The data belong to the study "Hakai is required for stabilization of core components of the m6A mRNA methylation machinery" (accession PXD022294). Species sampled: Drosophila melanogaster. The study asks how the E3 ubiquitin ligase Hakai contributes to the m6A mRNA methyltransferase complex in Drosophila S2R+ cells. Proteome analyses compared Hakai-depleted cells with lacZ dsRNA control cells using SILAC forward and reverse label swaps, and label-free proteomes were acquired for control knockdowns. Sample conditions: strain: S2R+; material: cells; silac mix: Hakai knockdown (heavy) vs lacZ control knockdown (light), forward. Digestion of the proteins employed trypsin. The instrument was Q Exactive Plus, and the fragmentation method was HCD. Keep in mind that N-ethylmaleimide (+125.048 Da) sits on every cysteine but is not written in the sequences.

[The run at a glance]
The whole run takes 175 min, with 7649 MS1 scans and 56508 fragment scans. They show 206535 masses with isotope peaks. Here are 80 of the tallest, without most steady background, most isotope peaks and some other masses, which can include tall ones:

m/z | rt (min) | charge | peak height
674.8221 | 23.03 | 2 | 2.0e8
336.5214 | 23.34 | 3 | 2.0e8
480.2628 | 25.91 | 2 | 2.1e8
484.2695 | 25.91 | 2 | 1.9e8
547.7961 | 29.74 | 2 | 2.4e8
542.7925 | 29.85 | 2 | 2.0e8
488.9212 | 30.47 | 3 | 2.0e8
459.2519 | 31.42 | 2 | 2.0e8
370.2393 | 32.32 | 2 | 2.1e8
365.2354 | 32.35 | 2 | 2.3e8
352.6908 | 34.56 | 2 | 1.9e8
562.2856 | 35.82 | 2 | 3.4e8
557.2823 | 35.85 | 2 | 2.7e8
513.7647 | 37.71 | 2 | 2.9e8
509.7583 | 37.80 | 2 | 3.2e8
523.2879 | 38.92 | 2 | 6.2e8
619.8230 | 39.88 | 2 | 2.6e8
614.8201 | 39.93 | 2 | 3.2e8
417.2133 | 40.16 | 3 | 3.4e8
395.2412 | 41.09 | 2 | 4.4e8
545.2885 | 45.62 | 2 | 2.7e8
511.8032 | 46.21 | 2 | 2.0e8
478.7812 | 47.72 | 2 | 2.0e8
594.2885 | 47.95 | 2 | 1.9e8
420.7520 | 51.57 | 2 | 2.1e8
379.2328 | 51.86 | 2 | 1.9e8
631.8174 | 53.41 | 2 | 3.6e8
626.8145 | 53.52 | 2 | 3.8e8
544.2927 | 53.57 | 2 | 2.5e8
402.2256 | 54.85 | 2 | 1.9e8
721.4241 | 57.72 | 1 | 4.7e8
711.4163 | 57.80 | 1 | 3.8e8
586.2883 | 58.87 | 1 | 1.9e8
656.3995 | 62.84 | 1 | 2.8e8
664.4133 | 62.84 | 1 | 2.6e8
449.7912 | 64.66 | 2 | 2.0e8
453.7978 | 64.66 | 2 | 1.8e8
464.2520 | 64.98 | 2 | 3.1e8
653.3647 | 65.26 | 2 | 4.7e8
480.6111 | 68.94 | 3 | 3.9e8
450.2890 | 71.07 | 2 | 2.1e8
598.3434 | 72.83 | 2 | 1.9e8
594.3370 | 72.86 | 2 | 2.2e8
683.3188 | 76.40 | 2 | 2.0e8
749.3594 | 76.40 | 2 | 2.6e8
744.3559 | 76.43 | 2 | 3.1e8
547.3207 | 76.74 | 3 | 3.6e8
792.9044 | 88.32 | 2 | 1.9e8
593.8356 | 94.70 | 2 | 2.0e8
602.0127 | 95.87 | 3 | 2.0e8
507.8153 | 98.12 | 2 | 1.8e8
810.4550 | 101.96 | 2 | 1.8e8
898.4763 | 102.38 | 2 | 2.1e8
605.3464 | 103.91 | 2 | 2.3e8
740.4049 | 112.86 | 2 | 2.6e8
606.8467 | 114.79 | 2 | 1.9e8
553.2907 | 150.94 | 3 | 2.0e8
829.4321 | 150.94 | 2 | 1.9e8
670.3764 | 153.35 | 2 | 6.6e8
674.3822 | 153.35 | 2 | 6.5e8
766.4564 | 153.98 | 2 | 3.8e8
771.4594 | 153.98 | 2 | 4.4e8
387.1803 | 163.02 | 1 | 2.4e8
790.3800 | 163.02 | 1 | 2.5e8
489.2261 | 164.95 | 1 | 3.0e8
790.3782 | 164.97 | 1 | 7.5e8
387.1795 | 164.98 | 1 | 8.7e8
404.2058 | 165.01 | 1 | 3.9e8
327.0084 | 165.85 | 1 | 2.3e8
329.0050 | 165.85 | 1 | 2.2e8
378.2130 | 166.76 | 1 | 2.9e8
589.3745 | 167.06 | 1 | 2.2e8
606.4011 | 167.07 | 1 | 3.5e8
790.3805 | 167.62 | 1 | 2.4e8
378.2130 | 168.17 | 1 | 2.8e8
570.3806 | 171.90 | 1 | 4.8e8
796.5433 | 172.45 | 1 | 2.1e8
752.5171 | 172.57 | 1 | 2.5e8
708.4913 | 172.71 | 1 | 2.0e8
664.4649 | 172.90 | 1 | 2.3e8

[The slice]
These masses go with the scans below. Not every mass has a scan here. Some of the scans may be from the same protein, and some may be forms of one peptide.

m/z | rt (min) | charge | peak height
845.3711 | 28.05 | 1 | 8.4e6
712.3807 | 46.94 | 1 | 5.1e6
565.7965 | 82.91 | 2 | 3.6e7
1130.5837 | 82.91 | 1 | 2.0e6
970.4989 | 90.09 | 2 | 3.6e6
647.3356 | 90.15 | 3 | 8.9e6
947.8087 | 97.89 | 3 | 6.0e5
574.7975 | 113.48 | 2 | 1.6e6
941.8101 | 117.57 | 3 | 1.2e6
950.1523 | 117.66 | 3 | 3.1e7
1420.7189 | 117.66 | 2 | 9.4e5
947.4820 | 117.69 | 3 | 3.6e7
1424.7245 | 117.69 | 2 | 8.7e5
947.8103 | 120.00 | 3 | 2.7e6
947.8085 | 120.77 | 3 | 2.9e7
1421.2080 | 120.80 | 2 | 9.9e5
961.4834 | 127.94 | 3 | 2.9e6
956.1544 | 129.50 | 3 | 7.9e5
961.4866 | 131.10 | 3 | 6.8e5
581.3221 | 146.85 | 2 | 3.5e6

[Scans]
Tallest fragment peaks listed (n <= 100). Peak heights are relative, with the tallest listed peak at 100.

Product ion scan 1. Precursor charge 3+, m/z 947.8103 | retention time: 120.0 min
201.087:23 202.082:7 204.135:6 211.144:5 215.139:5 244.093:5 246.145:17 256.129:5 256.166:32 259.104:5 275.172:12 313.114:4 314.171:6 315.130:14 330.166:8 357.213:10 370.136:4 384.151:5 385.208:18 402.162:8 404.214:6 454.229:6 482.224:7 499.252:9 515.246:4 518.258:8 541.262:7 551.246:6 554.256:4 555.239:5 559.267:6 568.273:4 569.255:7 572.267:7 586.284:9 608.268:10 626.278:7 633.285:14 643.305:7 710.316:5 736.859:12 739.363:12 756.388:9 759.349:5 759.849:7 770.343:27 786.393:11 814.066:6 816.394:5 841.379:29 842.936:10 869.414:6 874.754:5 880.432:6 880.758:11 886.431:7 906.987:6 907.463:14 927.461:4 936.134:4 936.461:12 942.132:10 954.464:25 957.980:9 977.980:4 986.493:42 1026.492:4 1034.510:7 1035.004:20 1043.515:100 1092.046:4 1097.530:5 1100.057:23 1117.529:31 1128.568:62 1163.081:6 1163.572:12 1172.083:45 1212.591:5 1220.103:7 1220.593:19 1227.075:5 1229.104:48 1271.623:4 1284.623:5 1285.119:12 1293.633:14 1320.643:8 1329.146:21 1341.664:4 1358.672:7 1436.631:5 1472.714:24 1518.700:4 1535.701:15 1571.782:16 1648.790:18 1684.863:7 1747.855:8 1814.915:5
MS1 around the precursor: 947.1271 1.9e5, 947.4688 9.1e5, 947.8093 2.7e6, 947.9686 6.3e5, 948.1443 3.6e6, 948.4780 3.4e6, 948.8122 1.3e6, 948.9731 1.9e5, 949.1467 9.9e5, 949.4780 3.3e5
Leading candidate: ALAENSGINGTEIVNQLYLAHN[+0.9840]NEAGK
Estimated confidence: 0.90
Competing matches: ALAENSGINGTEIVNQLYLAHNN[+0.9840]EAGK (prob. 0.05)
From: T-complex protein 1 subunit theta (CCT8, Q7K3J0)
Marked peaks (top candidate): y19(2+) (1043.515), y21(2+) (1128.568), y23(2+) (1229.104), y22(2+) (1172.083), y18(2+) (986.493), b3 (256.166), y10 (1117.529), y8 (841.379), y7 (770.343), y9 (954.464), y13 (1472.714), internal AE (201.087), y20(2+) (1100.057), y25(2+) (1329.146), y19-NH3(2+) (1035.004), y23-NH3(2+) (1220.593), b4 (385.208), y14 (1571.782), y24(2+) (1293.633), y16(2+) (907.463), internal AEN (315.130), y6 (633.285), y13(2+) (736.859), y22-NH3(2+) (1163.572), y3 (275.172), b8-NH3 (739.363), y9-H2O (936.461), y24-NH3(2+) (1285.119), y14(2+) (786.393), precursor-NH3(3+) (942.132), a4 (357.213), y15(2+) (842.936), b5 (499.252), b6 (586.284), y17(2+) (957.980), b8 (756.388), internal AENS (402.162), y25-NH3(2+) (1320.643), y5 (518.258), y19-H2O(2+) (1034.510), y23-H2O(2+) (1220.103), internal NS (202.082), b6-NH3 (569.255), b7-NH3 (626.278), y12 (1358.672), y15 (1684.863), b5-NH3 (482.224), y25(3+) (886.431), b7 (643.305), internal LAE (314.171), y2 (204.135), y4 (404.214), y22-H2O(2+) (1163.081), y10(2+) (559.267), y11-H2O (1212.591), internal NSG (259.104), y24-H2O(2+) (1284.623), internal EN (244.093), b10 (927.461), y18-NH3(2+) (977.980), b6-H2O (568.273)

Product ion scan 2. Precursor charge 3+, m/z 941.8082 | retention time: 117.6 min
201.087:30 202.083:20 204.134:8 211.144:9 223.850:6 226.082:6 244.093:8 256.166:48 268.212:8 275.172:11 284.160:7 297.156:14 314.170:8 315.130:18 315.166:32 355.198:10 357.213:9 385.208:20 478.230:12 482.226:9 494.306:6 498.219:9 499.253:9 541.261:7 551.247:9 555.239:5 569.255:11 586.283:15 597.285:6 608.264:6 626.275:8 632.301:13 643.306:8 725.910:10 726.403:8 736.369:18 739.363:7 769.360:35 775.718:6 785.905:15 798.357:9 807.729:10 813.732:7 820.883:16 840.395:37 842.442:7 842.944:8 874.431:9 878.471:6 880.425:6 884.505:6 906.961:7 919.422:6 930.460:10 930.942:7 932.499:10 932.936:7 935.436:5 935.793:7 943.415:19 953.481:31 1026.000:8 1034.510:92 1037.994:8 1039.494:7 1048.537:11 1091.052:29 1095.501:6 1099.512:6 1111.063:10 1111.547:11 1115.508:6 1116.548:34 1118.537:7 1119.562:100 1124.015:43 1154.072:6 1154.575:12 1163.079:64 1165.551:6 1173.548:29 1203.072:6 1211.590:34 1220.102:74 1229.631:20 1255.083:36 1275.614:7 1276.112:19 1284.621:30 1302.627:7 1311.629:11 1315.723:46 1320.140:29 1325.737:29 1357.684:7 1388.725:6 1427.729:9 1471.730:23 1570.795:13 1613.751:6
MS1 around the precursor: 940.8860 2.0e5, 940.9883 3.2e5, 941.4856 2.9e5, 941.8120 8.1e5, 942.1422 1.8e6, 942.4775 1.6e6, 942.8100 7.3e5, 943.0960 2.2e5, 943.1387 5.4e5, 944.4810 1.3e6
Against scan 1, this peptide measures about 18.01 Da lighter. Recurring here: that scan's b3, b4, b5, b6, b7, y2 and y3. Moved by the same mass, divided by the ion's charge: scan 1's y19(2+) to 1034.510, y20(2+) to 1091.052, y21(2+) to 1119.562, y22(2+) to 1163.079, y23(2+) to 1220.102.
Leading candidate: ALAENSGIN[-17.0265]GTEIVNQLYLAHNNEAGK
Estimated confidence: 0.70
Competing matches: none
From: T-complex protein 1 subunit theta (CCT8, Q7K3J0), if the peptide is right
Marked peaks: y21(2+) (1119.562), y19(2+) (1034.510), y23(2+) (1220.102), y22(2+) (1163.079), b3 (256.166), y8 (840.395), y7 (769.360), y10 (1116.548), y23-NH3(2+) (1211.590), y9 (953.481), y24(2+) (1284.621), internal AE (201.087), y25(2+) (1320.140), y20(2+) (1091.052), y13 (1471.730), b4 (385.208), y11 (1229.631), internal NS (202.083), y24-NH3(2+) (1276.112), internal AEN (315.130), y13(2+) (736.369), b6 (586.283), y14(2+) (785.905), y6 (632.301), y14 (1570.795), y22-NH3(2+) (1154.575), b6-NH3 (569.255), y25-NH3(2+) (1311.629), y3 (275.172), b5 (499.253), a4 (357.213), b5-NH3 (482.226), b7-NH3 (626.275), internal LAE (314.170), internal EN (244.093), y2 (204.134), y15(2+)+i (842.944), y19-NH3(2+) (1026.000), b7 (643.306), precursor-H2O(3+) (935.793), b8-NH3 (739.363), y24-H2O(2+) (1275.614), y15(2+) (842.442), y16(2+) (906.961), y12 (1357.684), internal EN-H2O (226.082), y25(3+) (880.425), y10-NH3 (1099.512), y22-H2O(2+) (1154.072)

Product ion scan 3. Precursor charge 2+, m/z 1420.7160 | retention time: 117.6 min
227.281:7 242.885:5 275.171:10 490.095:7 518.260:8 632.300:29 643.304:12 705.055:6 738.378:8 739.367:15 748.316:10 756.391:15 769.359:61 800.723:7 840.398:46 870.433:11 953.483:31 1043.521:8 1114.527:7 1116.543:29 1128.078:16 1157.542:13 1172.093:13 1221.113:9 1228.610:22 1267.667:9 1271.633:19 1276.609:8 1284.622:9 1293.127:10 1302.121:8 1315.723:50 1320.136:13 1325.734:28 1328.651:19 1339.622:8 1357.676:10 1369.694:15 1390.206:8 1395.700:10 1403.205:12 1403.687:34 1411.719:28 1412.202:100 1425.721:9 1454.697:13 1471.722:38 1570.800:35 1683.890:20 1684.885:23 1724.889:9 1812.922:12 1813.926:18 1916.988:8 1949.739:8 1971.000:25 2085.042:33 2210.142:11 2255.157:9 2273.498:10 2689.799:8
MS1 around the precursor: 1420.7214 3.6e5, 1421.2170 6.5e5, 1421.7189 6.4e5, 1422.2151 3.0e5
Relative to scan 1, this peptide measures about 0.99 Da lighter. Recurring here: scan 1's b7, b8, y3 and y5. Moved by the same mass: that scan's y6 to 632.300, y7 to 769.359, y8 to 840.398, y9 to 953.483, y10 to 1116.543.
Leading candidate: ALAENSGINGTEIVNQLYLAHNNEAGK
Estimated confidence: 0.99
Competing matches: none
From: T-complex protein 1 subunit theta (CCT8, Q7K3J0)
Marked peaks: precursor-NH3(2+) (1412.202), y7 (769.359), y8 (840.398), y13 (1471.722), y14 (1570.800), y19 (2085.042), y9 (953.483), y10 (1116.543), y6 (632.300), precursor-H2O(2+) (1411.719), y18 (1971.000), y15+i (1684.885), y23(2+) (1228.610), y15 (1683.890), y25(2+) (1328.651), y16+i (1813.926), y21(2+) (1128.078), b8-NH3 (739.367), b14 (1369.694), b8 (756.391), b12 (1157.542), y13-NH3 (1454.697), y25-NH3(2+) (1320.136), b7 (643.304), y16 (1812.922), b9 (870.433), y24(2+) (1293.127), y12 (1357.676), y3 (275.171), y24-NH3(2+) (1284.622), y21 (2255.157), b17 (1724.889), b8-H2O (738.378), y5 (518.260)

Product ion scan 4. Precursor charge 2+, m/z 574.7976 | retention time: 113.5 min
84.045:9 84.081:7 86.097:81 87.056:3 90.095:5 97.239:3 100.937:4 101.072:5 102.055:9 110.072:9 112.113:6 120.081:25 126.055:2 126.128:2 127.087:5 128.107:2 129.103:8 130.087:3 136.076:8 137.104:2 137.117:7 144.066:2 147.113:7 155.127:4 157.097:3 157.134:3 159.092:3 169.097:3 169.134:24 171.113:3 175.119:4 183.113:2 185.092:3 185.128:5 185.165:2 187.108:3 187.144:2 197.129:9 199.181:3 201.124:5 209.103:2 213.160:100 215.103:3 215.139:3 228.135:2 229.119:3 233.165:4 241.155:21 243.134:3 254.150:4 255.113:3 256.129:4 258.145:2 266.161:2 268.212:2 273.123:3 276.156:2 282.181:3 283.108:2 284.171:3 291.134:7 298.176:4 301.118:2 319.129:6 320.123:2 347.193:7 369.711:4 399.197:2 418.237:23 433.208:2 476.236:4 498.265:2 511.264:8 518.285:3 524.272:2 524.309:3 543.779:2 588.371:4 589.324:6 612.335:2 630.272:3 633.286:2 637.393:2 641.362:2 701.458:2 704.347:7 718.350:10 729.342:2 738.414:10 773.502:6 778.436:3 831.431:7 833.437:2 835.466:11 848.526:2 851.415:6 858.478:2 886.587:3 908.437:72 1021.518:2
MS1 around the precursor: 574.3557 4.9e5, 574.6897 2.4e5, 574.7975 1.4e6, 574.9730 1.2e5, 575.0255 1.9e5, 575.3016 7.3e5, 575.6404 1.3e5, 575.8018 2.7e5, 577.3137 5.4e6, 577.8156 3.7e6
Leading candidate: [+26.0157]-TIGFDIEAEK
Estimated confidence: 0.80
Competing matches: none
From: T-complex protein 1 subunit theta (CCT8, Q7K3J0), if the peptide is right
Marked peaks: a2 (213.160), imm L/I (86.097), y8 (908.437), imm F (120.081), b2 (241.155), imm E-H2O (84.045), imm E (102.055), y1-H2O (129.103), y9(2+) (511.264), y6 (704.347), y1 (147.113), imm K-NH3 (84.081), y3 (347.193), y7 (851.415), y5 (589.324), internal DI-CO (201.124), b3 (298.176), y4 (476.236), internal IG (171.113), y1-NH3 (130.087), internal IE-CO (215.139), internal DI (229.119), internal IE (243.134), internal GFD (320.123), y9 (1021.518), y2-H2O (258.145), internal IGFD (433.208), y2 (276.156)

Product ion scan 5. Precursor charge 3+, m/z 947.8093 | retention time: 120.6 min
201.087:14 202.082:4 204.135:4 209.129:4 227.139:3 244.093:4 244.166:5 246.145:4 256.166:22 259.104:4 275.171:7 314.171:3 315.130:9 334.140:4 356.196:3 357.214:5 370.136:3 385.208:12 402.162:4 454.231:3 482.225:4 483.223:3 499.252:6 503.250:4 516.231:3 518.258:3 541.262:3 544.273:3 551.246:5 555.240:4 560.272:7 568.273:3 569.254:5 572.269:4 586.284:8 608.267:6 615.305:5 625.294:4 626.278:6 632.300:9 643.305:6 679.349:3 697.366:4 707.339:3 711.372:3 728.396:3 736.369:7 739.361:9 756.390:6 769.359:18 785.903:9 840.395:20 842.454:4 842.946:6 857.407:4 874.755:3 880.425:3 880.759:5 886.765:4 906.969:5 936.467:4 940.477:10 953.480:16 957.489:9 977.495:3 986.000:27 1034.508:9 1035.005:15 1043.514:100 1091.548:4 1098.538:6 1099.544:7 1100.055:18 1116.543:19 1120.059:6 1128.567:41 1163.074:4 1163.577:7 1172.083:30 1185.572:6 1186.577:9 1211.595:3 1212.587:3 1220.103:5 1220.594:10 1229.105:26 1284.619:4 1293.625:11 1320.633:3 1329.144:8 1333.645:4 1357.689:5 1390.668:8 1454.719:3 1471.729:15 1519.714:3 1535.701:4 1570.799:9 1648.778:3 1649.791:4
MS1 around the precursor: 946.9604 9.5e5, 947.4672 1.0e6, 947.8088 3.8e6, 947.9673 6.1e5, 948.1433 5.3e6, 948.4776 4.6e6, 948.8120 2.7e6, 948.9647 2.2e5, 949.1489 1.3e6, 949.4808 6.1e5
The same precursor as scan 1. A modification may sit on another residue here, which would move the fragments between the two sites. Recurring here: that scan's y5, y19(2+), y20(2+), y21(2+), y22(2+), y23(2+), y24(2+) and y25(2+).
Leading candidate: ALAENSGIN[+0.9840]GTEIVNQLYLAHNNEAGK
Estimated confidence: 0.99
Competing matches: none
From: T-complex protein 1 subunit theta (CCT8, Q7K3J0)
Marked peaks: y19(2+) (1043.514), y21(2+) (1128.567), y22(2+) (1172.083), y18(2+) (986.000), y23(2+) (1229.105), b3 (256.166), y8 (840.395), y10 (1116.543), y7 (769.359), y20(2+) (1100.055), y9 (953.480), y19-NH3(2+) (1035.005), y13 (1471.729), internal AE (201.087), b4 (385.208), y24(2+) (1293.625), y23-NH3(2+) (1220.594), internal AEN (315.130), y17(2+) (957.489), y14(2+) (785.903), y6 (632.300), b8-NH3 (739.361), y14 (1570.799), y19-H2O(2+) (1034.508), y25(2+) (1329.144), b6 (586.284), y10-H2O+i (1099.544), y22-NH3(2+) (1163.577), y3 (275.171), y13(2+) (736.369), b7-NH3 (626.278), y21-NH3(2+) (1120.059), b7 (643.305), b8 (756.390), y10-H2O (1098.538), b5 (499.252), a4 (357.214), y12 (1357.689), b6-NH3 (569.254), y16(2+) (906.969), y23-H2O(2+) (1220.103), y22-H2O(2+) (1163.074), y20-NH3(2+) (1091.548), internal NS (202.082), b7-H2O (625.294), b5-NH3 (482.225), internal NSG (259.104), internal EN (244.093), y24-H2O(2+) (1284.619), y2 (204.135), internal AENS (402.162), internal LAE (314.171), y25-NH3(2+) (1320.633), a8 (728.396), internal NQL (356.196), y12(2+) (679.349), b6-H2O (568.273), y18-NH3(2+) (977.495), y5 (518.258)

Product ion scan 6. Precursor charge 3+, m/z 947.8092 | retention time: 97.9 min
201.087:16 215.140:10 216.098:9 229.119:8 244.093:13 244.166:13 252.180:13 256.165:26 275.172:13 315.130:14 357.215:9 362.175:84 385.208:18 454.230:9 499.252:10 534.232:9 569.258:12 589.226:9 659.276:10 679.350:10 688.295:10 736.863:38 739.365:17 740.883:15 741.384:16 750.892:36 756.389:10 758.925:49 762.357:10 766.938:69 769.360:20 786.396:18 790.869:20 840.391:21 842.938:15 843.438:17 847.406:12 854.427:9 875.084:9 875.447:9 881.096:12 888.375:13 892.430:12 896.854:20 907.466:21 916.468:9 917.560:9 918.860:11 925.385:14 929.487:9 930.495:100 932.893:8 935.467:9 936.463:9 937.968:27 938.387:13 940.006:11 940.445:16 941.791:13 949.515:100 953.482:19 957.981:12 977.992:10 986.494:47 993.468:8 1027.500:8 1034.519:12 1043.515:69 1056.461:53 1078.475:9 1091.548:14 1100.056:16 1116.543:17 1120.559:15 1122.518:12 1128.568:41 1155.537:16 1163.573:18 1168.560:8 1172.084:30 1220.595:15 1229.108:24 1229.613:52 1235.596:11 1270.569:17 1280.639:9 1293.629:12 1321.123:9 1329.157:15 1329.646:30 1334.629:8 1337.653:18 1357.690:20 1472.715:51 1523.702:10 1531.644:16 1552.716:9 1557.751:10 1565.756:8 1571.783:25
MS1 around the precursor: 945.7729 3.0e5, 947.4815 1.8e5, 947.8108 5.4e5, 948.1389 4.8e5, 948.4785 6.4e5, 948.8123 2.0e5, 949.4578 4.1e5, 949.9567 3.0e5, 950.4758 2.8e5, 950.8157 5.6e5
The same precursor as scan 5, but 23 min earlier. A modification may sit on another residue here, which would move the fragments between the two sites. The peaks in common include scan 5's y12(2+), y19(2+), y20(2+), y21(2+), y22(2+), y23(2+), y24(2+) and y25(2+).
Leading candidate: ALAENSGINGTEIVN[+0.9840]QLYLAHNNEAGK
Estimated confidence: 0.98
Competing matches: none
From: T-complex protein 1 subunit theta (CCT8, Q7K3J0)
Marked peaks: y19(2+) (1043.515), y23(2+)+i (1229.613), y13 (1472.715), y18(2+) (986.494), y21(2+) (1128.568), y13(2+) (736.863), y22(2+) (1172.084), b3 (256.165), y14 (1571.783), y23(2+) (1229.108), y8 (840.391), y16(2+) (907.466), y7 (769.360), y12 (1357.690), y9 (953.482), y14(2+) (786.396), y22-NH3(2+) (1163.573), b4 (385.208), y10 (1116.543), y15(2+)+i (843.438), b8-NH3 (739.365), y20(2+) (1100.056), internal AE (201.087), y25(2+) (1329.157), y23-NH3(2+) (1220.595), y15(2+) (842.938), y20-NH3(2+) (1091.548), internal AEN (315.130), y3 (275.172), internal EN (244.093), y17(2+) (957.981), y24(2+) (1293.629), y19-H2O(2+) (1034.519), b6-NH3 (569.258), y12(2+) (679.350), b5 (499.252), b8 (756.389), a4 (357.215), y9-NH3 (936.463), internal EN-CO (216.098), y9-H2O (935.467)

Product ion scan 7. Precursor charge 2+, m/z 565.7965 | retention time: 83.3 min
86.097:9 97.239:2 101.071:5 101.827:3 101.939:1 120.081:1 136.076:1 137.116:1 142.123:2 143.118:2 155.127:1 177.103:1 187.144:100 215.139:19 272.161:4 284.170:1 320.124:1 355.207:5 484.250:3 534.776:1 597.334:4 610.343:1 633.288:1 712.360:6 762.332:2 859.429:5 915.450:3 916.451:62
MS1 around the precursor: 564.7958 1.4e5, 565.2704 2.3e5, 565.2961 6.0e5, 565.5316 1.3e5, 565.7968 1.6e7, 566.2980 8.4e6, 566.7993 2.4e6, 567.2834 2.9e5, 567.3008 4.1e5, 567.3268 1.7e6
Leading candidate: TIGFDIEAEK[+8.0142]
Estimated confidence: 0.99
Competing matches: none
From: T-complex protein 1 subunit theta (CCT8, Q7K3J0)
Marked peaks: a2 (187.144), y8 (916.451), b2 (215.139), imm L/I (86.097), y6 (712.360), y3 (355.207), y7 (859.429), b3 (272.161), y5 (597.334), y4 (484.250), y1 (155.127), imm F (120.081), internal GFD (320.124), y2 (284.170), y1-H2O (137.116)

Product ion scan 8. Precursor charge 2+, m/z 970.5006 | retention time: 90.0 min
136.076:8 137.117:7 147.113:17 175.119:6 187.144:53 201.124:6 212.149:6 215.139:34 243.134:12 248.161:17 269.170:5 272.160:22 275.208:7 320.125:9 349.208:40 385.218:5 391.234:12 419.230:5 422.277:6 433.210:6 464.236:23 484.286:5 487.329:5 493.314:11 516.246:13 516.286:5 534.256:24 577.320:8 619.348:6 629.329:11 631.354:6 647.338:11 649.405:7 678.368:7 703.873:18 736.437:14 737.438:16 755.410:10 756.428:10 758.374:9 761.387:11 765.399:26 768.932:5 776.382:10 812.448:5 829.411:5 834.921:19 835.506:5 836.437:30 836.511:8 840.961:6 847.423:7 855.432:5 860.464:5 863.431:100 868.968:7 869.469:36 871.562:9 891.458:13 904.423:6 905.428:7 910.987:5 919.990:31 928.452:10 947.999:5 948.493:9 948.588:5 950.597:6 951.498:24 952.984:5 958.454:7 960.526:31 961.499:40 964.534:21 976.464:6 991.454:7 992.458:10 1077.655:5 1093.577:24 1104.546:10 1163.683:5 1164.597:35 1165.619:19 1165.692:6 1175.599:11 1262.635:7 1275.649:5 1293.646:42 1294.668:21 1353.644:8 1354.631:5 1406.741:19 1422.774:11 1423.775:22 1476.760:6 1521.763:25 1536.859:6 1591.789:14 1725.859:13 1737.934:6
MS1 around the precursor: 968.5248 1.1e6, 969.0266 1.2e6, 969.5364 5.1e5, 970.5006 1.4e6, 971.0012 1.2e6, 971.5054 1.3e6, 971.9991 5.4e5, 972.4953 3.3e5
Relative to scan 7, this peptide measures about 809.41 Da heavier. The peaks in common include scan 7's b2 and b3. Moved by the same mass: scan 7's y1 to 964.534 (y9 here), y2 to 1093.577 (y10 here), y4 to 1293.646 (y12 here), y5 to 1406.741 (y13 here), y6 to 1521.763 (y14 here).
Leading candidate: TIGFDIEAEKASTIDTTK
Estimated confidence: 0.99
Competing matches: none
From: T-complex protein 1 subunit theta (CCT8, Q7K3J0)
Marked peaks: y16(2+) (863.431), a2 (187.144), y12 (1293.646), precursor-H2O(2+) (961.499), y3 (349.208), b2 (215.139), y8 (836.437), y7 (765.399), y14 (1521.763), b5 (534.256), y10 (1093.577), y4 (464.236), b3 (272.160), y9 (964.534), y15(2+) (834.921), y13 (1406.741), y13(2+) (703.873), y1 (147.113), y2 (248.161), b15 (1591.789), b5-H2O (516.246), y16 (1725.859), a4 (391.234), internal IE (243.134), y14(2+) (761.387), b6 (647.338), b11 (1175.599), b6-H2O (629.329), b7 (776.382), b7-H2O (758.374), internal GFD (320.125), y5 (577.320), b12 (1262.635), y6 (678.368), b8 (847.423), b9-H2O (958.454), b9 (976.464), b14 (1476.760), internal IGFD (433.210), a6 (619.348), b4 (419.230), y12-H2O (1275.649), b8-H2O (829.411)

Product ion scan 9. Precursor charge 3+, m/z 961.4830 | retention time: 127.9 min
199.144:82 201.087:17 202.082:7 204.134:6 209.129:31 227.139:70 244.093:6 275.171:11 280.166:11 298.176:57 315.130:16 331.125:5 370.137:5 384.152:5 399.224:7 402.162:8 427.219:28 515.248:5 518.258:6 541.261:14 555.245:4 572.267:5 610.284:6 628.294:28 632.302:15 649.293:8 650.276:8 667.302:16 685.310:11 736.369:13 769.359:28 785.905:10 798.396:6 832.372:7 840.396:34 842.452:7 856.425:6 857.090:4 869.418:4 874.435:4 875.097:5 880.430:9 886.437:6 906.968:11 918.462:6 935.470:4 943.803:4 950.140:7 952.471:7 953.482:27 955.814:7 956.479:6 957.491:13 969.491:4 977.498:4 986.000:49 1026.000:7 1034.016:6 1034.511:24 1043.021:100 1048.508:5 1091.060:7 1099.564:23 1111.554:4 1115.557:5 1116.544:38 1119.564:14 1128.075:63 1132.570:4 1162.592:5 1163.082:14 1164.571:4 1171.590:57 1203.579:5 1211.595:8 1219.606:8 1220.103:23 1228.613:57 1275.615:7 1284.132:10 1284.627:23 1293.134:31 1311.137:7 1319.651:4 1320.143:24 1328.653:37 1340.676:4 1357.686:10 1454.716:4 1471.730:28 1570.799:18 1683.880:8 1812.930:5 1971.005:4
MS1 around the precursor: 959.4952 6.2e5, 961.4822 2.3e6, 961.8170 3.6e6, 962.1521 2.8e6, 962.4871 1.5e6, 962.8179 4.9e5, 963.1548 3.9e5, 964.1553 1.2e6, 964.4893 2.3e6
Against scan 3, this peptide measures about 42.01 Da heavier. Recurring here: that scan's y14, y15, y16, y18, y21(2+), y23(2+), y24(2+) and y25(2+). Shifted by that mass: scan 3's b7 to 685.310, b8 to 798.396.
Leading candidate: [+42.0106]-ALAENSGINGTEIVNQLYLAHNNEAGK
Estimated confidence: 0.85
Competing matches: none
From: T-complex protein 1 subunit theta (CCT8, Q7K3J0)
Marked peaks: y19(2+) (1043.021), a2 (199.144), b2 (227.139), y21(2+) (1128.075), y23(2+) (1228.613), y22(2+) (1171.590), b3 (298.176), y18(2+) (986.000), y10 (1116.544), y25(2+) (1328.653), y8 (840.396), y24(2+) (1293.134), b2-H2O (209.129), y7 (769.359), b6 (628.294), y13 (1471.730), b4 (427.219), y9 (953.482), y19-NH3(2+) (1034.511), y25-NH3(2+) (1320.143), y24-NH3(2+) (1284.627), y23-NH3(2+) (1220.103), y20(2+) (1099.564), y14 (1570.799), internal AE (201.087), internal AEN (315.130), b7-H2O (667.302), y6 (632.302), y21-NH3(2+) (1119.564), b5 (541.261), y22-NH3(2+) (1163.082), y17(2+) (957.491), y13(2+) (736.369), b3-H2O (280.166), y16(2+) (906.968), b7 (685.310), y3 (275.171), y14(2+) (785.905), y24-H2O(2+) (1284.132), y12 (1357.686), y15 (1683.880), internal AENS (402.162), y23-H2O(2+) (1219.606), y15(2+) (842.452), a4 (399.224), y20-NH3(2+) (1091.060), internal NS (202.082), precursor-NH3(3+) (955.814), b6-H2O (610.284), y19-H2O(2+) (1034.016), y5 (518.258), b8 (798.396), internal EN (244.093), y2 (204.134), y22-H2O(2+) (1162.592), internal ENS (331.125), y16 (1812.930), y18 (1971.005), y13-NH3 (1454.716), y25-H2O(2+) (1319.651), y9-H2O (935.470)

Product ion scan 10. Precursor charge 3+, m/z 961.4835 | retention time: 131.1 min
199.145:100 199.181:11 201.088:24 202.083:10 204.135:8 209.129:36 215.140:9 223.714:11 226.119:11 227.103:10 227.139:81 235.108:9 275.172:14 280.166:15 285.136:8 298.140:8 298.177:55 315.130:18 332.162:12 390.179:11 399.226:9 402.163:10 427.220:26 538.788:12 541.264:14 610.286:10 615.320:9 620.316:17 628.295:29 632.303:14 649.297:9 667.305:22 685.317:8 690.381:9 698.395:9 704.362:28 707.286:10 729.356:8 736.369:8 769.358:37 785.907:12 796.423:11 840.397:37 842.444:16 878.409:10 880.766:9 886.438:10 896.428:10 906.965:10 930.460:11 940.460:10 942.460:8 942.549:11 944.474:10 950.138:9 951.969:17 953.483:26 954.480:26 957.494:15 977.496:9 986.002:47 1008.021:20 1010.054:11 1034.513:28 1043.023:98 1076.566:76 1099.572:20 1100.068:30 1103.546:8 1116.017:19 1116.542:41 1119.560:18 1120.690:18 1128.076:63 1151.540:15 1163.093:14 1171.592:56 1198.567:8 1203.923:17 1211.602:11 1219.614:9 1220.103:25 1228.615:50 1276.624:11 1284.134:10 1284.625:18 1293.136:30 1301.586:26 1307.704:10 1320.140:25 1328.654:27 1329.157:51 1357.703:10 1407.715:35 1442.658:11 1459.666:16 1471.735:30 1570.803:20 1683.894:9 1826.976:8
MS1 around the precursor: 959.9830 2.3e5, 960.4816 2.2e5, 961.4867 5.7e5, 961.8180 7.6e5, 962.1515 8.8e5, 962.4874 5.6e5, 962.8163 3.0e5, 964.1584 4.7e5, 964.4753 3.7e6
The same precursor as scan 9, but 3 min later. Shared peaks include that scan's y18(2+), y19(2+), y20(2+), y21(2+), y22(2+), y23(2+), y24(2+) and y25(2+).
Leading candidate: [+42.0106]-ALAENSGINGTEIVNQLYLAHNNEAGK
Estimated confidence: 0.65
Competing matches: none
From: T-complex protein 1 subunit theta (CCT8, Q7K3J0), if the peptide is right
Marked peaks: a2 (199.145), y19(2+) (1043.023), b2 (227.139), y21(2+) (1128.076), y22(2+) (1171.592), b3 (298.177), y25(2+)+i (1329.157), y23(2+) (1228.615), y18(2+) (986.002), y10 (1116.542), y8 (840.397), y7 (769.358), b2-H2O (209.129), y20(2+)+i (1100.068), y24(2+) (1293.136), y13 (1471.735), b6 (628.295), y19-NH3(2+) (1034.513), y25(2+) (1328.654), y9+i (954.480), b4 (427.220), y9 (953.483), y23-NH3(2+) (1220.103), y25-NH3(2+) (1320.140), internal AE (201.088), b7-H2O (667.305), y14 (1570.803), y20(2+) (1099.572), y24-NH3(2+) (1284.625), internal AEN (315.130), y21-NH3(2+) (1119.560), y15(2+) (842.444), b3-H2O (280.166), y17(2+) (957.494), y3 (275.172), b5 (541.264), y6 (632.303), y14(2+) (785.907), y16(2+) (906.965), y24-H2O(2+) (1284.134), internal AENS (402.163), b6-H2O (610.286), internal NS (202.083), a4 (399.226), y23-H2O(2+) (1219.614), y15 (1683.894), y18-NH3(2+) (977.496), y11(2+) (615.320), y2 (204.135), y13(2+) (736.369), b7 (685.317)

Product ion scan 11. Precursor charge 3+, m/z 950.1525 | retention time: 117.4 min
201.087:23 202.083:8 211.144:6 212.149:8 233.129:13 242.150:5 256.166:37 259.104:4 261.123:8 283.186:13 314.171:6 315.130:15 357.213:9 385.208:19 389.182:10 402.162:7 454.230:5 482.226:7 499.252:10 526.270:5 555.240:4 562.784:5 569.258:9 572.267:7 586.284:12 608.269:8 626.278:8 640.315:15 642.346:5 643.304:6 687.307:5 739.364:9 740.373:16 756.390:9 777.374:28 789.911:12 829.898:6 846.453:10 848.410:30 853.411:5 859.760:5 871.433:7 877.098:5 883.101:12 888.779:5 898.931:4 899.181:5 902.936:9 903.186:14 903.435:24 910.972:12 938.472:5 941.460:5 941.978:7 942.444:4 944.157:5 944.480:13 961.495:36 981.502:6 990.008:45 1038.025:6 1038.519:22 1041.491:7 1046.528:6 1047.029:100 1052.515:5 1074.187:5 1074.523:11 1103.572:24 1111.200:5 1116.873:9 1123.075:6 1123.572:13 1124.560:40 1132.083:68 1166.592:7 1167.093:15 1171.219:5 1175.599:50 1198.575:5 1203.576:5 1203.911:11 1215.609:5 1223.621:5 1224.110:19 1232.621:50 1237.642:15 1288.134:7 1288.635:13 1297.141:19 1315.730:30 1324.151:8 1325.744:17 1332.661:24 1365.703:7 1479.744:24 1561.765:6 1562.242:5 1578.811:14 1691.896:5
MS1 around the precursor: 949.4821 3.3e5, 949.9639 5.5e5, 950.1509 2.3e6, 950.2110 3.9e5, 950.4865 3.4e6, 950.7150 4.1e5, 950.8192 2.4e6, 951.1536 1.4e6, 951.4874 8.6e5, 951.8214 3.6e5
Relative to scan 3, the neutral mass is about 8.02 Da heavier. Shared peaks include that scan's b7 and b8. Moved by the same mass: that scan's y3 to 283.186, y5 to 526.270, y6 to 640.315, y7 to 777.374, y8 to 848.410.
Leading candidate: ALAENSGINGTEIVNQLYLAHNNEAGK[+8.0142]
Estimated confidence: 0.99
Competing matches: none
From: T-complex protein 1 subunit theta (CCT8, Q7K3J0)
Marked peaks: y19(2+) (1047.029), y21(2+) (1132.083), y22(2+) (1175.599), y23(2+) (1232.621), y18(2+) (990.008), y10 (1124.560), b3 (256.166), y9 (961.495), y8 (848.410), y7 (777.374), y25(2+) (1332.661), y20(2+) (1103.572), y13 (1479.744), internal AE (201.087), y19-NH3(2+) (1038.519), b4 (385.208), y24(2+) (1297.141), y23-NH3(2+) (1224.110), y13(2+) (740.373), y11 (1237.642), internal AEN (315.130), y22-NH3(2+) (1167.093), y6 (640.315), y14 (1578.811), precursor-NH3(3+) (944.480), y21-NH3(2+) (1123.572), y24-NH3(2+) (1288.635), y3 (283.186), y14(2+) (789.911), b6 (586.284), y16(2+) (910.972), b5 (499.252), y15(2+) (846.453), b8-NH3 (739.364), a4 (357.213), b8 (756.390), b6-NH3 (569.258), y2 (212.149), b7-NH3 (626.278), y25-NH3(2+) (1324.151), internal NS (202.083), internal AENS (402.162), y22-H2O(2+) (1166.592), y24-H2O(2+) (1288.134), b5-NH3 (482.226), y12 (1365.703), internal LAE (314.171), y21-H2O(2+) (1123.075), y19-H2O(2+) (1038.025), y18-NH3(2+) (981.502), b7 (643.304), y5 (526.270), y10(2+) (562.784), y23-H2O(2+) (1223.621), y25(3+) (888.779), y15 (1691.896), b9-NH3 (853.411), internal QL (242.150), internal NSG (259.104)

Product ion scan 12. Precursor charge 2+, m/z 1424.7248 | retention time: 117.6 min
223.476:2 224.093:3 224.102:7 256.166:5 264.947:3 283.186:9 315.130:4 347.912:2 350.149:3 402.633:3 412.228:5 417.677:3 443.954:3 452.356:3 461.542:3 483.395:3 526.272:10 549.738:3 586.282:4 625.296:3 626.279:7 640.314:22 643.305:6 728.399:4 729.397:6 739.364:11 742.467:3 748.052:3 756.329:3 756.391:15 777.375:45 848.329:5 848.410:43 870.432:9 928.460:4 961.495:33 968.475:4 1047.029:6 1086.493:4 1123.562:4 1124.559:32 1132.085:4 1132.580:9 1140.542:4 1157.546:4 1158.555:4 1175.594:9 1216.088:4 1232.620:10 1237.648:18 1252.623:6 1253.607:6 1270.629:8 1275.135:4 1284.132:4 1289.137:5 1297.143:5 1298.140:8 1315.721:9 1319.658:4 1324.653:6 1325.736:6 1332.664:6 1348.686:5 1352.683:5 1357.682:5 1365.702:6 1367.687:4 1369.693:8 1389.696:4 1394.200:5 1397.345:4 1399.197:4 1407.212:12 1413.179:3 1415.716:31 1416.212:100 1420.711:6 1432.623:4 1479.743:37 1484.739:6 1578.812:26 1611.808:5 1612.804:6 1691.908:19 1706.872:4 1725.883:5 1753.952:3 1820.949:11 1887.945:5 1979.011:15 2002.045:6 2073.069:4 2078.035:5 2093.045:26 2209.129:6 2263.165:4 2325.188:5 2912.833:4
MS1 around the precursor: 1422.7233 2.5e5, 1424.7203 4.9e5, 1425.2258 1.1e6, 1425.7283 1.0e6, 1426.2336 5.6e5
Same neutral mass as scan 11, in a different charge state and at about the same time. Recurring here: that scan's y14, y15, y19(2+), y21(2+), y22(2+), y23(2+), y24(2+) and y25(2+).
Leading candidate: ALAENSGINGTEIVNQLYLAHNNEAGK[+8.0142]
Estimated confidence: 0.99
Competing matches: none
From: T-complex protein 1 subunit theta (CCT8, Q7K3J0)
Marked peaks: precursor-NH3(2+) (1416.212), y7 (777.375), y8 (848.410), y13 (1479.743), y9 (961.495), y10 (1124.559), precursor-H2O(2+) (1415.716), y14 (1578.812), y19 (2093.045), y6 (640.314), y15 (1691.908), y11 (1237.648), b8 (756.391), y18 (1979.011), b8-NH3 (739.364), y16 (1820.949), y23(2+) (1232.620), y5 (526.272), y21(2+)+i (1132.580), y3 (283.186), b9 (870.432), y22(2+) (1175.594), b14 (1369.693), b13 (1270.629), b7-NH3 (626.279), y19(2+) (1047.029), b7 (643.305), b21 (2209.129), y25(2+) (1332.664), b13-H2O (1252.623), y12 (1365.702), b13-NH3 (1253.607), b16+i (1612.804), b14-NH3 (1352.683), y4 (412.228), y12-NH3 (1348.686), b3 (256.166), b18 (1887.945), b16 (1611.808), y24(2+) (1297.143), y21 (2263.165), y21(2+) (1132.085), b12+i (1158.555), b6 (586.282), a8 (728.399), internal AEN (315.130), b17-H2O (1706.872), y21-NH3(2+) (1123.562), b12 (1157.546), b7-H2O (625.296)

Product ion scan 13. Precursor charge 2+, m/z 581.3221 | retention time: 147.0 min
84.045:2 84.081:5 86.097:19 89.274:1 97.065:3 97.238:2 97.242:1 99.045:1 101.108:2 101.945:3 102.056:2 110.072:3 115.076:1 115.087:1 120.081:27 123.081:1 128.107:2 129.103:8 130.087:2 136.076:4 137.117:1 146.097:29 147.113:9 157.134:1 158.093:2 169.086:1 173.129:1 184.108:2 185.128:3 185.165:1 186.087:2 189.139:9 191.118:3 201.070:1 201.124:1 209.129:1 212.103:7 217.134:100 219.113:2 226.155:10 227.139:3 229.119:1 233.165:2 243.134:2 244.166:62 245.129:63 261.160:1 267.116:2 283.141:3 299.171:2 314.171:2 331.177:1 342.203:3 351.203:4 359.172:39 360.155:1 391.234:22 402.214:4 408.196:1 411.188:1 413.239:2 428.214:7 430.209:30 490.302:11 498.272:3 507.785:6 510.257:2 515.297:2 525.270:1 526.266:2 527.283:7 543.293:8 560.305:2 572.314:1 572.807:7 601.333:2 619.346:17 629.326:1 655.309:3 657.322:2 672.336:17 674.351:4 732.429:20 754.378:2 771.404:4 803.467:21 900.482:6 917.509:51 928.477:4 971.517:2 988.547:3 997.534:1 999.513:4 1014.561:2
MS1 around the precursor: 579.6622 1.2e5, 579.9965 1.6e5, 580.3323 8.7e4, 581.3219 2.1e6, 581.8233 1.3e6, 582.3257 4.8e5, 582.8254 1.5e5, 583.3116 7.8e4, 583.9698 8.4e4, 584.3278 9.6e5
Leading candidate: [+26.0157]-FANALEVFPK
Estimated confidence: 0.70
Competing matches: none
From: T-complex protein 1 subunit theta (CCT8, Q7K3J0), if the peptide is right
Marked peaks: a2 (217.134), b2 (245.129), y2 (244.166), y8 (917.509), b3 (359.172), b4 (430.209), a1 (146.097), imm F (120.081), y3 (391.234), y7 (803.467), y6 (732.429), imm L/I (86.097), y5 (619.346), b6 (672.336), y4 (490.302), y2-H2O (226.155), y1 (147.113), y1-H2O (129.103), b5 (543.293), internal NALE (428.214), precursor-NH3(2+) (572.807), y8-NH3 (900.482), imm K-NH3 (84.081), a4 (402.214), b7 (771.404), b6-NH3 (655.309), internal LEV (342.203), internal AL (185.128), y9 (988.547), y2-NH3 (227.139), b5-NH3 (526.266), internal ALEV (413.239), internal NAL (299.171), y1-NH3 (130.087), internal LE (243.134), b7-NH3 (754.378), internal ALE (314.171), internal AN (186.087), imm E (102.056), a5 (515.297), y9-NH3 (971.517), y5-H2O (601.333), imm E-H2O (84.045), internal AN-CO (158.093), imm K (101.108), internal EV (229.119), internal AL-CO (157.134), a3 (331.177), precursor-H2O(2+) (572.314), internal EV-CO (201.124)

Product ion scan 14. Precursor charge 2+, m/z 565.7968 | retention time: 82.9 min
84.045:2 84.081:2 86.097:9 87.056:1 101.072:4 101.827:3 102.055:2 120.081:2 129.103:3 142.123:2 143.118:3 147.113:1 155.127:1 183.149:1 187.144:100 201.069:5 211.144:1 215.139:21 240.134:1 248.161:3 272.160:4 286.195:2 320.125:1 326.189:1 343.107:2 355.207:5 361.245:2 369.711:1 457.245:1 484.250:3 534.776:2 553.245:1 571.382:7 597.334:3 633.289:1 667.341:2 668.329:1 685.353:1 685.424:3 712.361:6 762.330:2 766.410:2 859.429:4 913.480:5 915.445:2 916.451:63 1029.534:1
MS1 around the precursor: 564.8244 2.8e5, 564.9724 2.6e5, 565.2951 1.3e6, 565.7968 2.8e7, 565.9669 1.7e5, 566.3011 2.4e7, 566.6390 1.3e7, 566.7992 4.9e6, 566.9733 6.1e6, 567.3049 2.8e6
Same precursor as scan 7 and at about the same time. Recurring here: scan 7's b3, y1, y3, y4, y5, y6, y7 and y8.
Leading candidate: TIGFDIEAEK[+8.0142]
Estimated confidence: 0.99
Competing matches: none
From: T-complex protein 1 subunit theta (CCT8, Q7K3J0)
Marked peaks: a2 (187.144), y8 (916.451), b2 (215.139), imm L/I (86.097), y6 (712.361), y3 (355.207), y7 (859.429), b3 (272.160), y5 (597.334), y4 (484.250), imm E (102.055), imm E-H2O (84.045), imm F (120.081), y1 (155.127), internal GFD (320.125), y9 (1029.534)

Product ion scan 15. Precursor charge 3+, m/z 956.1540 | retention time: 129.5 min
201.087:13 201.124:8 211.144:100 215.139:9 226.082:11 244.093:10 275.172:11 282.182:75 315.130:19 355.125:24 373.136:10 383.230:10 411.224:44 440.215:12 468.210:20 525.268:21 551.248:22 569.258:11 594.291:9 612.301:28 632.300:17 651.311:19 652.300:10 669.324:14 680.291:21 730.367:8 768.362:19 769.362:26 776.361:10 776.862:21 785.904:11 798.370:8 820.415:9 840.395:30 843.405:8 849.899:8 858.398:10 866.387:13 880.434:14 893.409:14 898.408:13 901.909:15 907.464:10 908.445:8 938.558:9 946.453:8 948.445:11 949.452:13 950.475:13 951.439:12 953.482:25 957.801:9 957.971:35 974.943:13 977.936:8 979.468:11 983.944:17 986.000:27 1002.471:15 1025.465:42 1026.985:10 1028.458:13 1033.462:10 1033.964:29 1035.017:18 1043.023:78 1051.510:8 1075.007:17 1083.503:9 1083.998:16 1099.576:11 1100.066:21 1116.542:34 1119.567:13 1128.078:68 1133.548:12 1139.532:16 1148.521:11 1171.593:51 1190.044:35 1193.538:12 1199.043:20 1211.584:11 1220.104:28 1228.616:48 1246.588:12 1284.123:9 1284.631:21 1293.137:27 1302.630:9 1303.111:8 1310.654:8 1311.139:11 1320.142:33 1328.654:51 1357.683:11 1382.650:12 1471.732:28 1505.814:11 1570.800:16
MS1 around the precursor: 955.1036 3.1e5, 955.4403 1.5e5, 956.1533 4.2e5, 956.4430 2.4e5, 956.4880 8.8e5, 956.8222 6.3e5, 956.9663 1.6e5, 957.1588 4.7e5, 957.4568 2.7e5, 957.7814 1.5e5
Relative to scan 3, this peptide measures about 26.02 Da heavier. Recurring here: that scan's y10, y12, y13, y14, y21(2+), y23(2+), y24(2+) and y25(2+). Moved by the same mass: that scan's b7 to 669.324.
Leading candidate: [+26.0157]-ALAENSGINGTEIVNQLYLAHNNEAGK
Estimated confidence: 0.90
Competing matches: none
From: T-complex protein 1 subunit theta (CCT8, Q7K3J0)
Marked peaks: b2 (211.144), y19(2+) (1043.023), b3 (282.182), y21(2+) (1128.078), y25(2+) (1328.654), y22(2+) (1171.593), y23(2+) (1228.616), b4 (411.224), y10 (1116.542), y25-NH3(2+) (1320.142), y8 (840.395), b6 (612.301), y13 (1471.732), y23-NH3(2+) (1220.104), y18(2+) (986.000), y24(2+) (1293.137), y7 (769.362), y24-NH3(2+) (1284.631), b5 (525.268), b7-H2O (651.311), internal AEN (315.130), y6 (632.300), y14 (1570.800), b7 (669.324), precursor-NH3(3+) (950.475), internal AE (201.087), y21-NH3(2+) (1119.567), y20(2+) (1099.576), y14(2+) (785.904), y12 (1357.683), y3 (275.172), internal EN-H2O (226.082), a4 (383.230), b7-NH3 (652.300), internal EN (244.093), b6-H2O (594.291), y24-H2O(2+) (1284.123)

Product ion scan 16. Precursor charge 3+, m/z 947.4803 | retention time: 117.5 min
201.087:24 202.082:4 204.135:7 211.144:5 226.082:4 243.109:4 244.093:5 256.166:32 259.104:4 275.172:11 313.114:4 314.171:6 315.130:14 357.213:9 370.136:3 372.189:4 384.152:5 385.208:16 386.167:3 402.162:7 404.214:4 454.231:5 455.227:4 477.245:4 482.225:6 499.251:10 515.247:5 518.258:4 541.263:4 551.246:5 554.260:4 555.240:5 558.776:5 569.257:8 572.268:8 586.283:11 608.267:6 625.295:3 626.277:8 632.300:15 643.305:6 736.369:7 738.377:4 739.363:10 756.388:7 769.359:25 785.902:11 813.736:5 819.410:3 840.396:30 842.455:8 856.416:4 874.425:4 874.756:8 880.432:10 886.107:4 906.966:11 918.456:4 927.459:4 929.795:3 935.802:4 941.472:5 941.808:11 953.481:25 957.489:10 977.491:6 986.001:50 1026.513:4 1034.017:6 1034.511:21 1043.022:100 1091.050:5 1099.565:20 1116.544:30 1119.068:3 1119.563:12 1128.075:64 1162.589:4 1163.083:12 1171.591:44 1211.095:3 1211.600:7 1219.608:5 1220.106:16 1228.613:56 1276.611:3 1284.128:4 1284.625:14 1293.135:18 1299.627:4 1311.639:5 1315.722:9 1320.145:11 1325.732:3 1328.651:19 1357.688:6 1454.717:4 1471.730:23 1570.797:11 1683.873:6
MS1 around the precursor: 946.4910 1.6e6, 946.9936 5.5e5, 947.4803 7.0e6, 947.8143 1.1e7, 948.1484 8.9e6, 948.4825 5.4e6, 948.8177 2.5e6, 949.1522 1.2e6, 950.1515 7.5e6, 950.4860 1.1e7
Same neutral mass as scan 3, in a different charge state and at about the same time. Shared peaks include that scan's y12, y13, y14, y15, y21(2+), y23(2+), y24(2+) and y25(2+).
Leading candidate: ALAENSGINGTEIVNQLYLAHNNEAGK
Estimated confidence: 0.99
Competing matches: none
From: T-complex protein 1 subunit theta (CCT8, Q7K3J0)
Marked peaks: y19(2+) (1043.022), y21(2+) (1128.075), y23(2+) (1228.613), y18(2+) (986.001), y22(2+) (1171.591), b3 (256.166), y8 (840.396), y10 (1116.544), y9 (953.481), y7 (769.359), internal AE (201.087), y13 (1471.730), y19-NH3(2+) (1034.511), y20(2+) (1099.565), y25(2+) (1328.651), y24(2+) (1293.135), b4 (385.208), y23-NH3(2+) (1220.106), y6 (632.300), y24-NH3(2+) (1284.625), internal AEN (315.130), y21-NH3(2+) (1119.563), y22-NH3(2+) (1163.083), b6 (586.283), y14(2+) (785.902), precursor-NH3(3+) (941.808), y14 (1570.797), y16(2+) (906.966), y25-NH3(2+) (1320.145), y3 (275.172), y17(2+) (957.489), b8-NH3 (739.363), b5 (499.251), a4 (357.213), b7-NH3 (626.277), b6-NH3 (569.257), y13(2+) (736.369), y2 (204.135), internal AENS (402.162), b8 (756.388), y12 (1357.688), b7 (643.305), y18-NH3(2+) (977.491), b5-NH3 (482.225), y15 (1683.873), internal LAE (314.171), y19-H2O(2+) (1034.017), precursor-H2O(3+) (941.472), internal EN (244.093), y20-NH3(2+) (1091.050), y23-H2O(2+) (1219.608), y10(2+) (558.776), internal NS (202.082), y25(3+) (886.107), internal NSGI (372.189), y24-H2O(2+) (1284.128), b10 (927.459), y4 (404.214), b8-H2O (738.377), internal NSG (259.104), y5 (518.258), y22-H2O(2+) (1162.589), internal EN-H2O (226.082), internal NQ (243.109), y9(2+) (477.245), y21-H2O(2+) (1119.068), b7-H2O (625.295)

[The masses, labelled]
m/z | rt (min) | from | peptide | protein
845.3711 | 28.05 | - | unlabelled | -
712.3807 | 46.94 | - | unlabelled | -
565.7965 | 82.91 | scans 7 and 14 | TIGFDIEAEK[+8.0142] | CCT8
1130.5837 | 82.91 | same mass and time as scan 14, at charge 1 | TIGFDIEAEK[+8.0142] | CCT8
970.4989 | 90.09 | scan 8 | TIGFDIEAEKASTIDTTK | CCT8
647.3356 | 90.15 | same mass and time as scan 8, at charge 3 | TIGFDIEAEKASTIDTTK | CCT8
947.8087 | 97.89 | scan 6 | ALAENSGINGTEIVN[+0.9840]QLYLAHNNEAGK | CCT8
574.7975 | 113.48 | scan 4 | [+26.0157]-TIGFDIEAEK (uncertain) | CCT8, if the peptide is right
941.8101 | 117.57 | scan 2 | ALAENSGIN[-17.0265]GTEIVNQLYLAHNNEAGK (uncertain) | CCT8, if the peptide is right
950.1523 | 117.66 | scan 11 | ALAENSGINGTEIVNQLYLAHNNEAGK[+8.0142] | CCT8
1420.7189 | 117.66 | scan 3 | ALAENSGINGTEIVNQLYLAHNNEAGK | CCT8
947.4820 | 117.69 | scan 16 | ALAENSGINGTEIVNQLYLAHNNEAGK | CCT8
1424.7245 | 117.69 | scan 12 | ALAENSGINGTEIVNQLYLAHNNEAGK[+8.0142] | CCT8
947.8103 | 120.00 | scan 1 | ALAENSGINGTEIVNQLYLAHN[+0.9840]NEAGK (site uncertain) | CCT8
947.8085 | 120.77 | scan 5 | ALAENSGIN[+0.9840]GTEIVNQLYLAHNNEAGK | CCT8
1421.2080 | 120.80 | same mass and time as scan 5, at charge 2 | ALAENSGIN[+0.9840]GTEIVNQLYLAHNNEAGK | CCT8
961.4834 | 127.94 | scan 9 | [+42.0106]-ALAENSGINGTEIVNQLYLAHNNEAGK | CCT8
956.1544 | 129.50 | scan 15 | [+26.0157]-ALAENSGINGTEIVNQLYLAHNNEAGK | CCT8
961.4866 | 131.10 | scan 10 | [+42.0106]-ALAENSGINGTEIVNQLYLAHNNEAGK (uncertain) | CCT8, if the peptide is right
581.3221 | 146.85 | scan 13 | [+26.0157]-FANALEVFPK (uncertain) | CCT8, if the peptide is right

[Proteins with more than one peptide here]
- Scans 1, 3, 5, 6, 7, 8, 9, 11, 12, 14, 15 and 16: 3 peptides of T-complex protein 1 subunit theta (CCT8, Q7K3J0). These scans cover residues 451-495 of its 546 residues. Scans 2, 4, 10 and 13 may belong here too.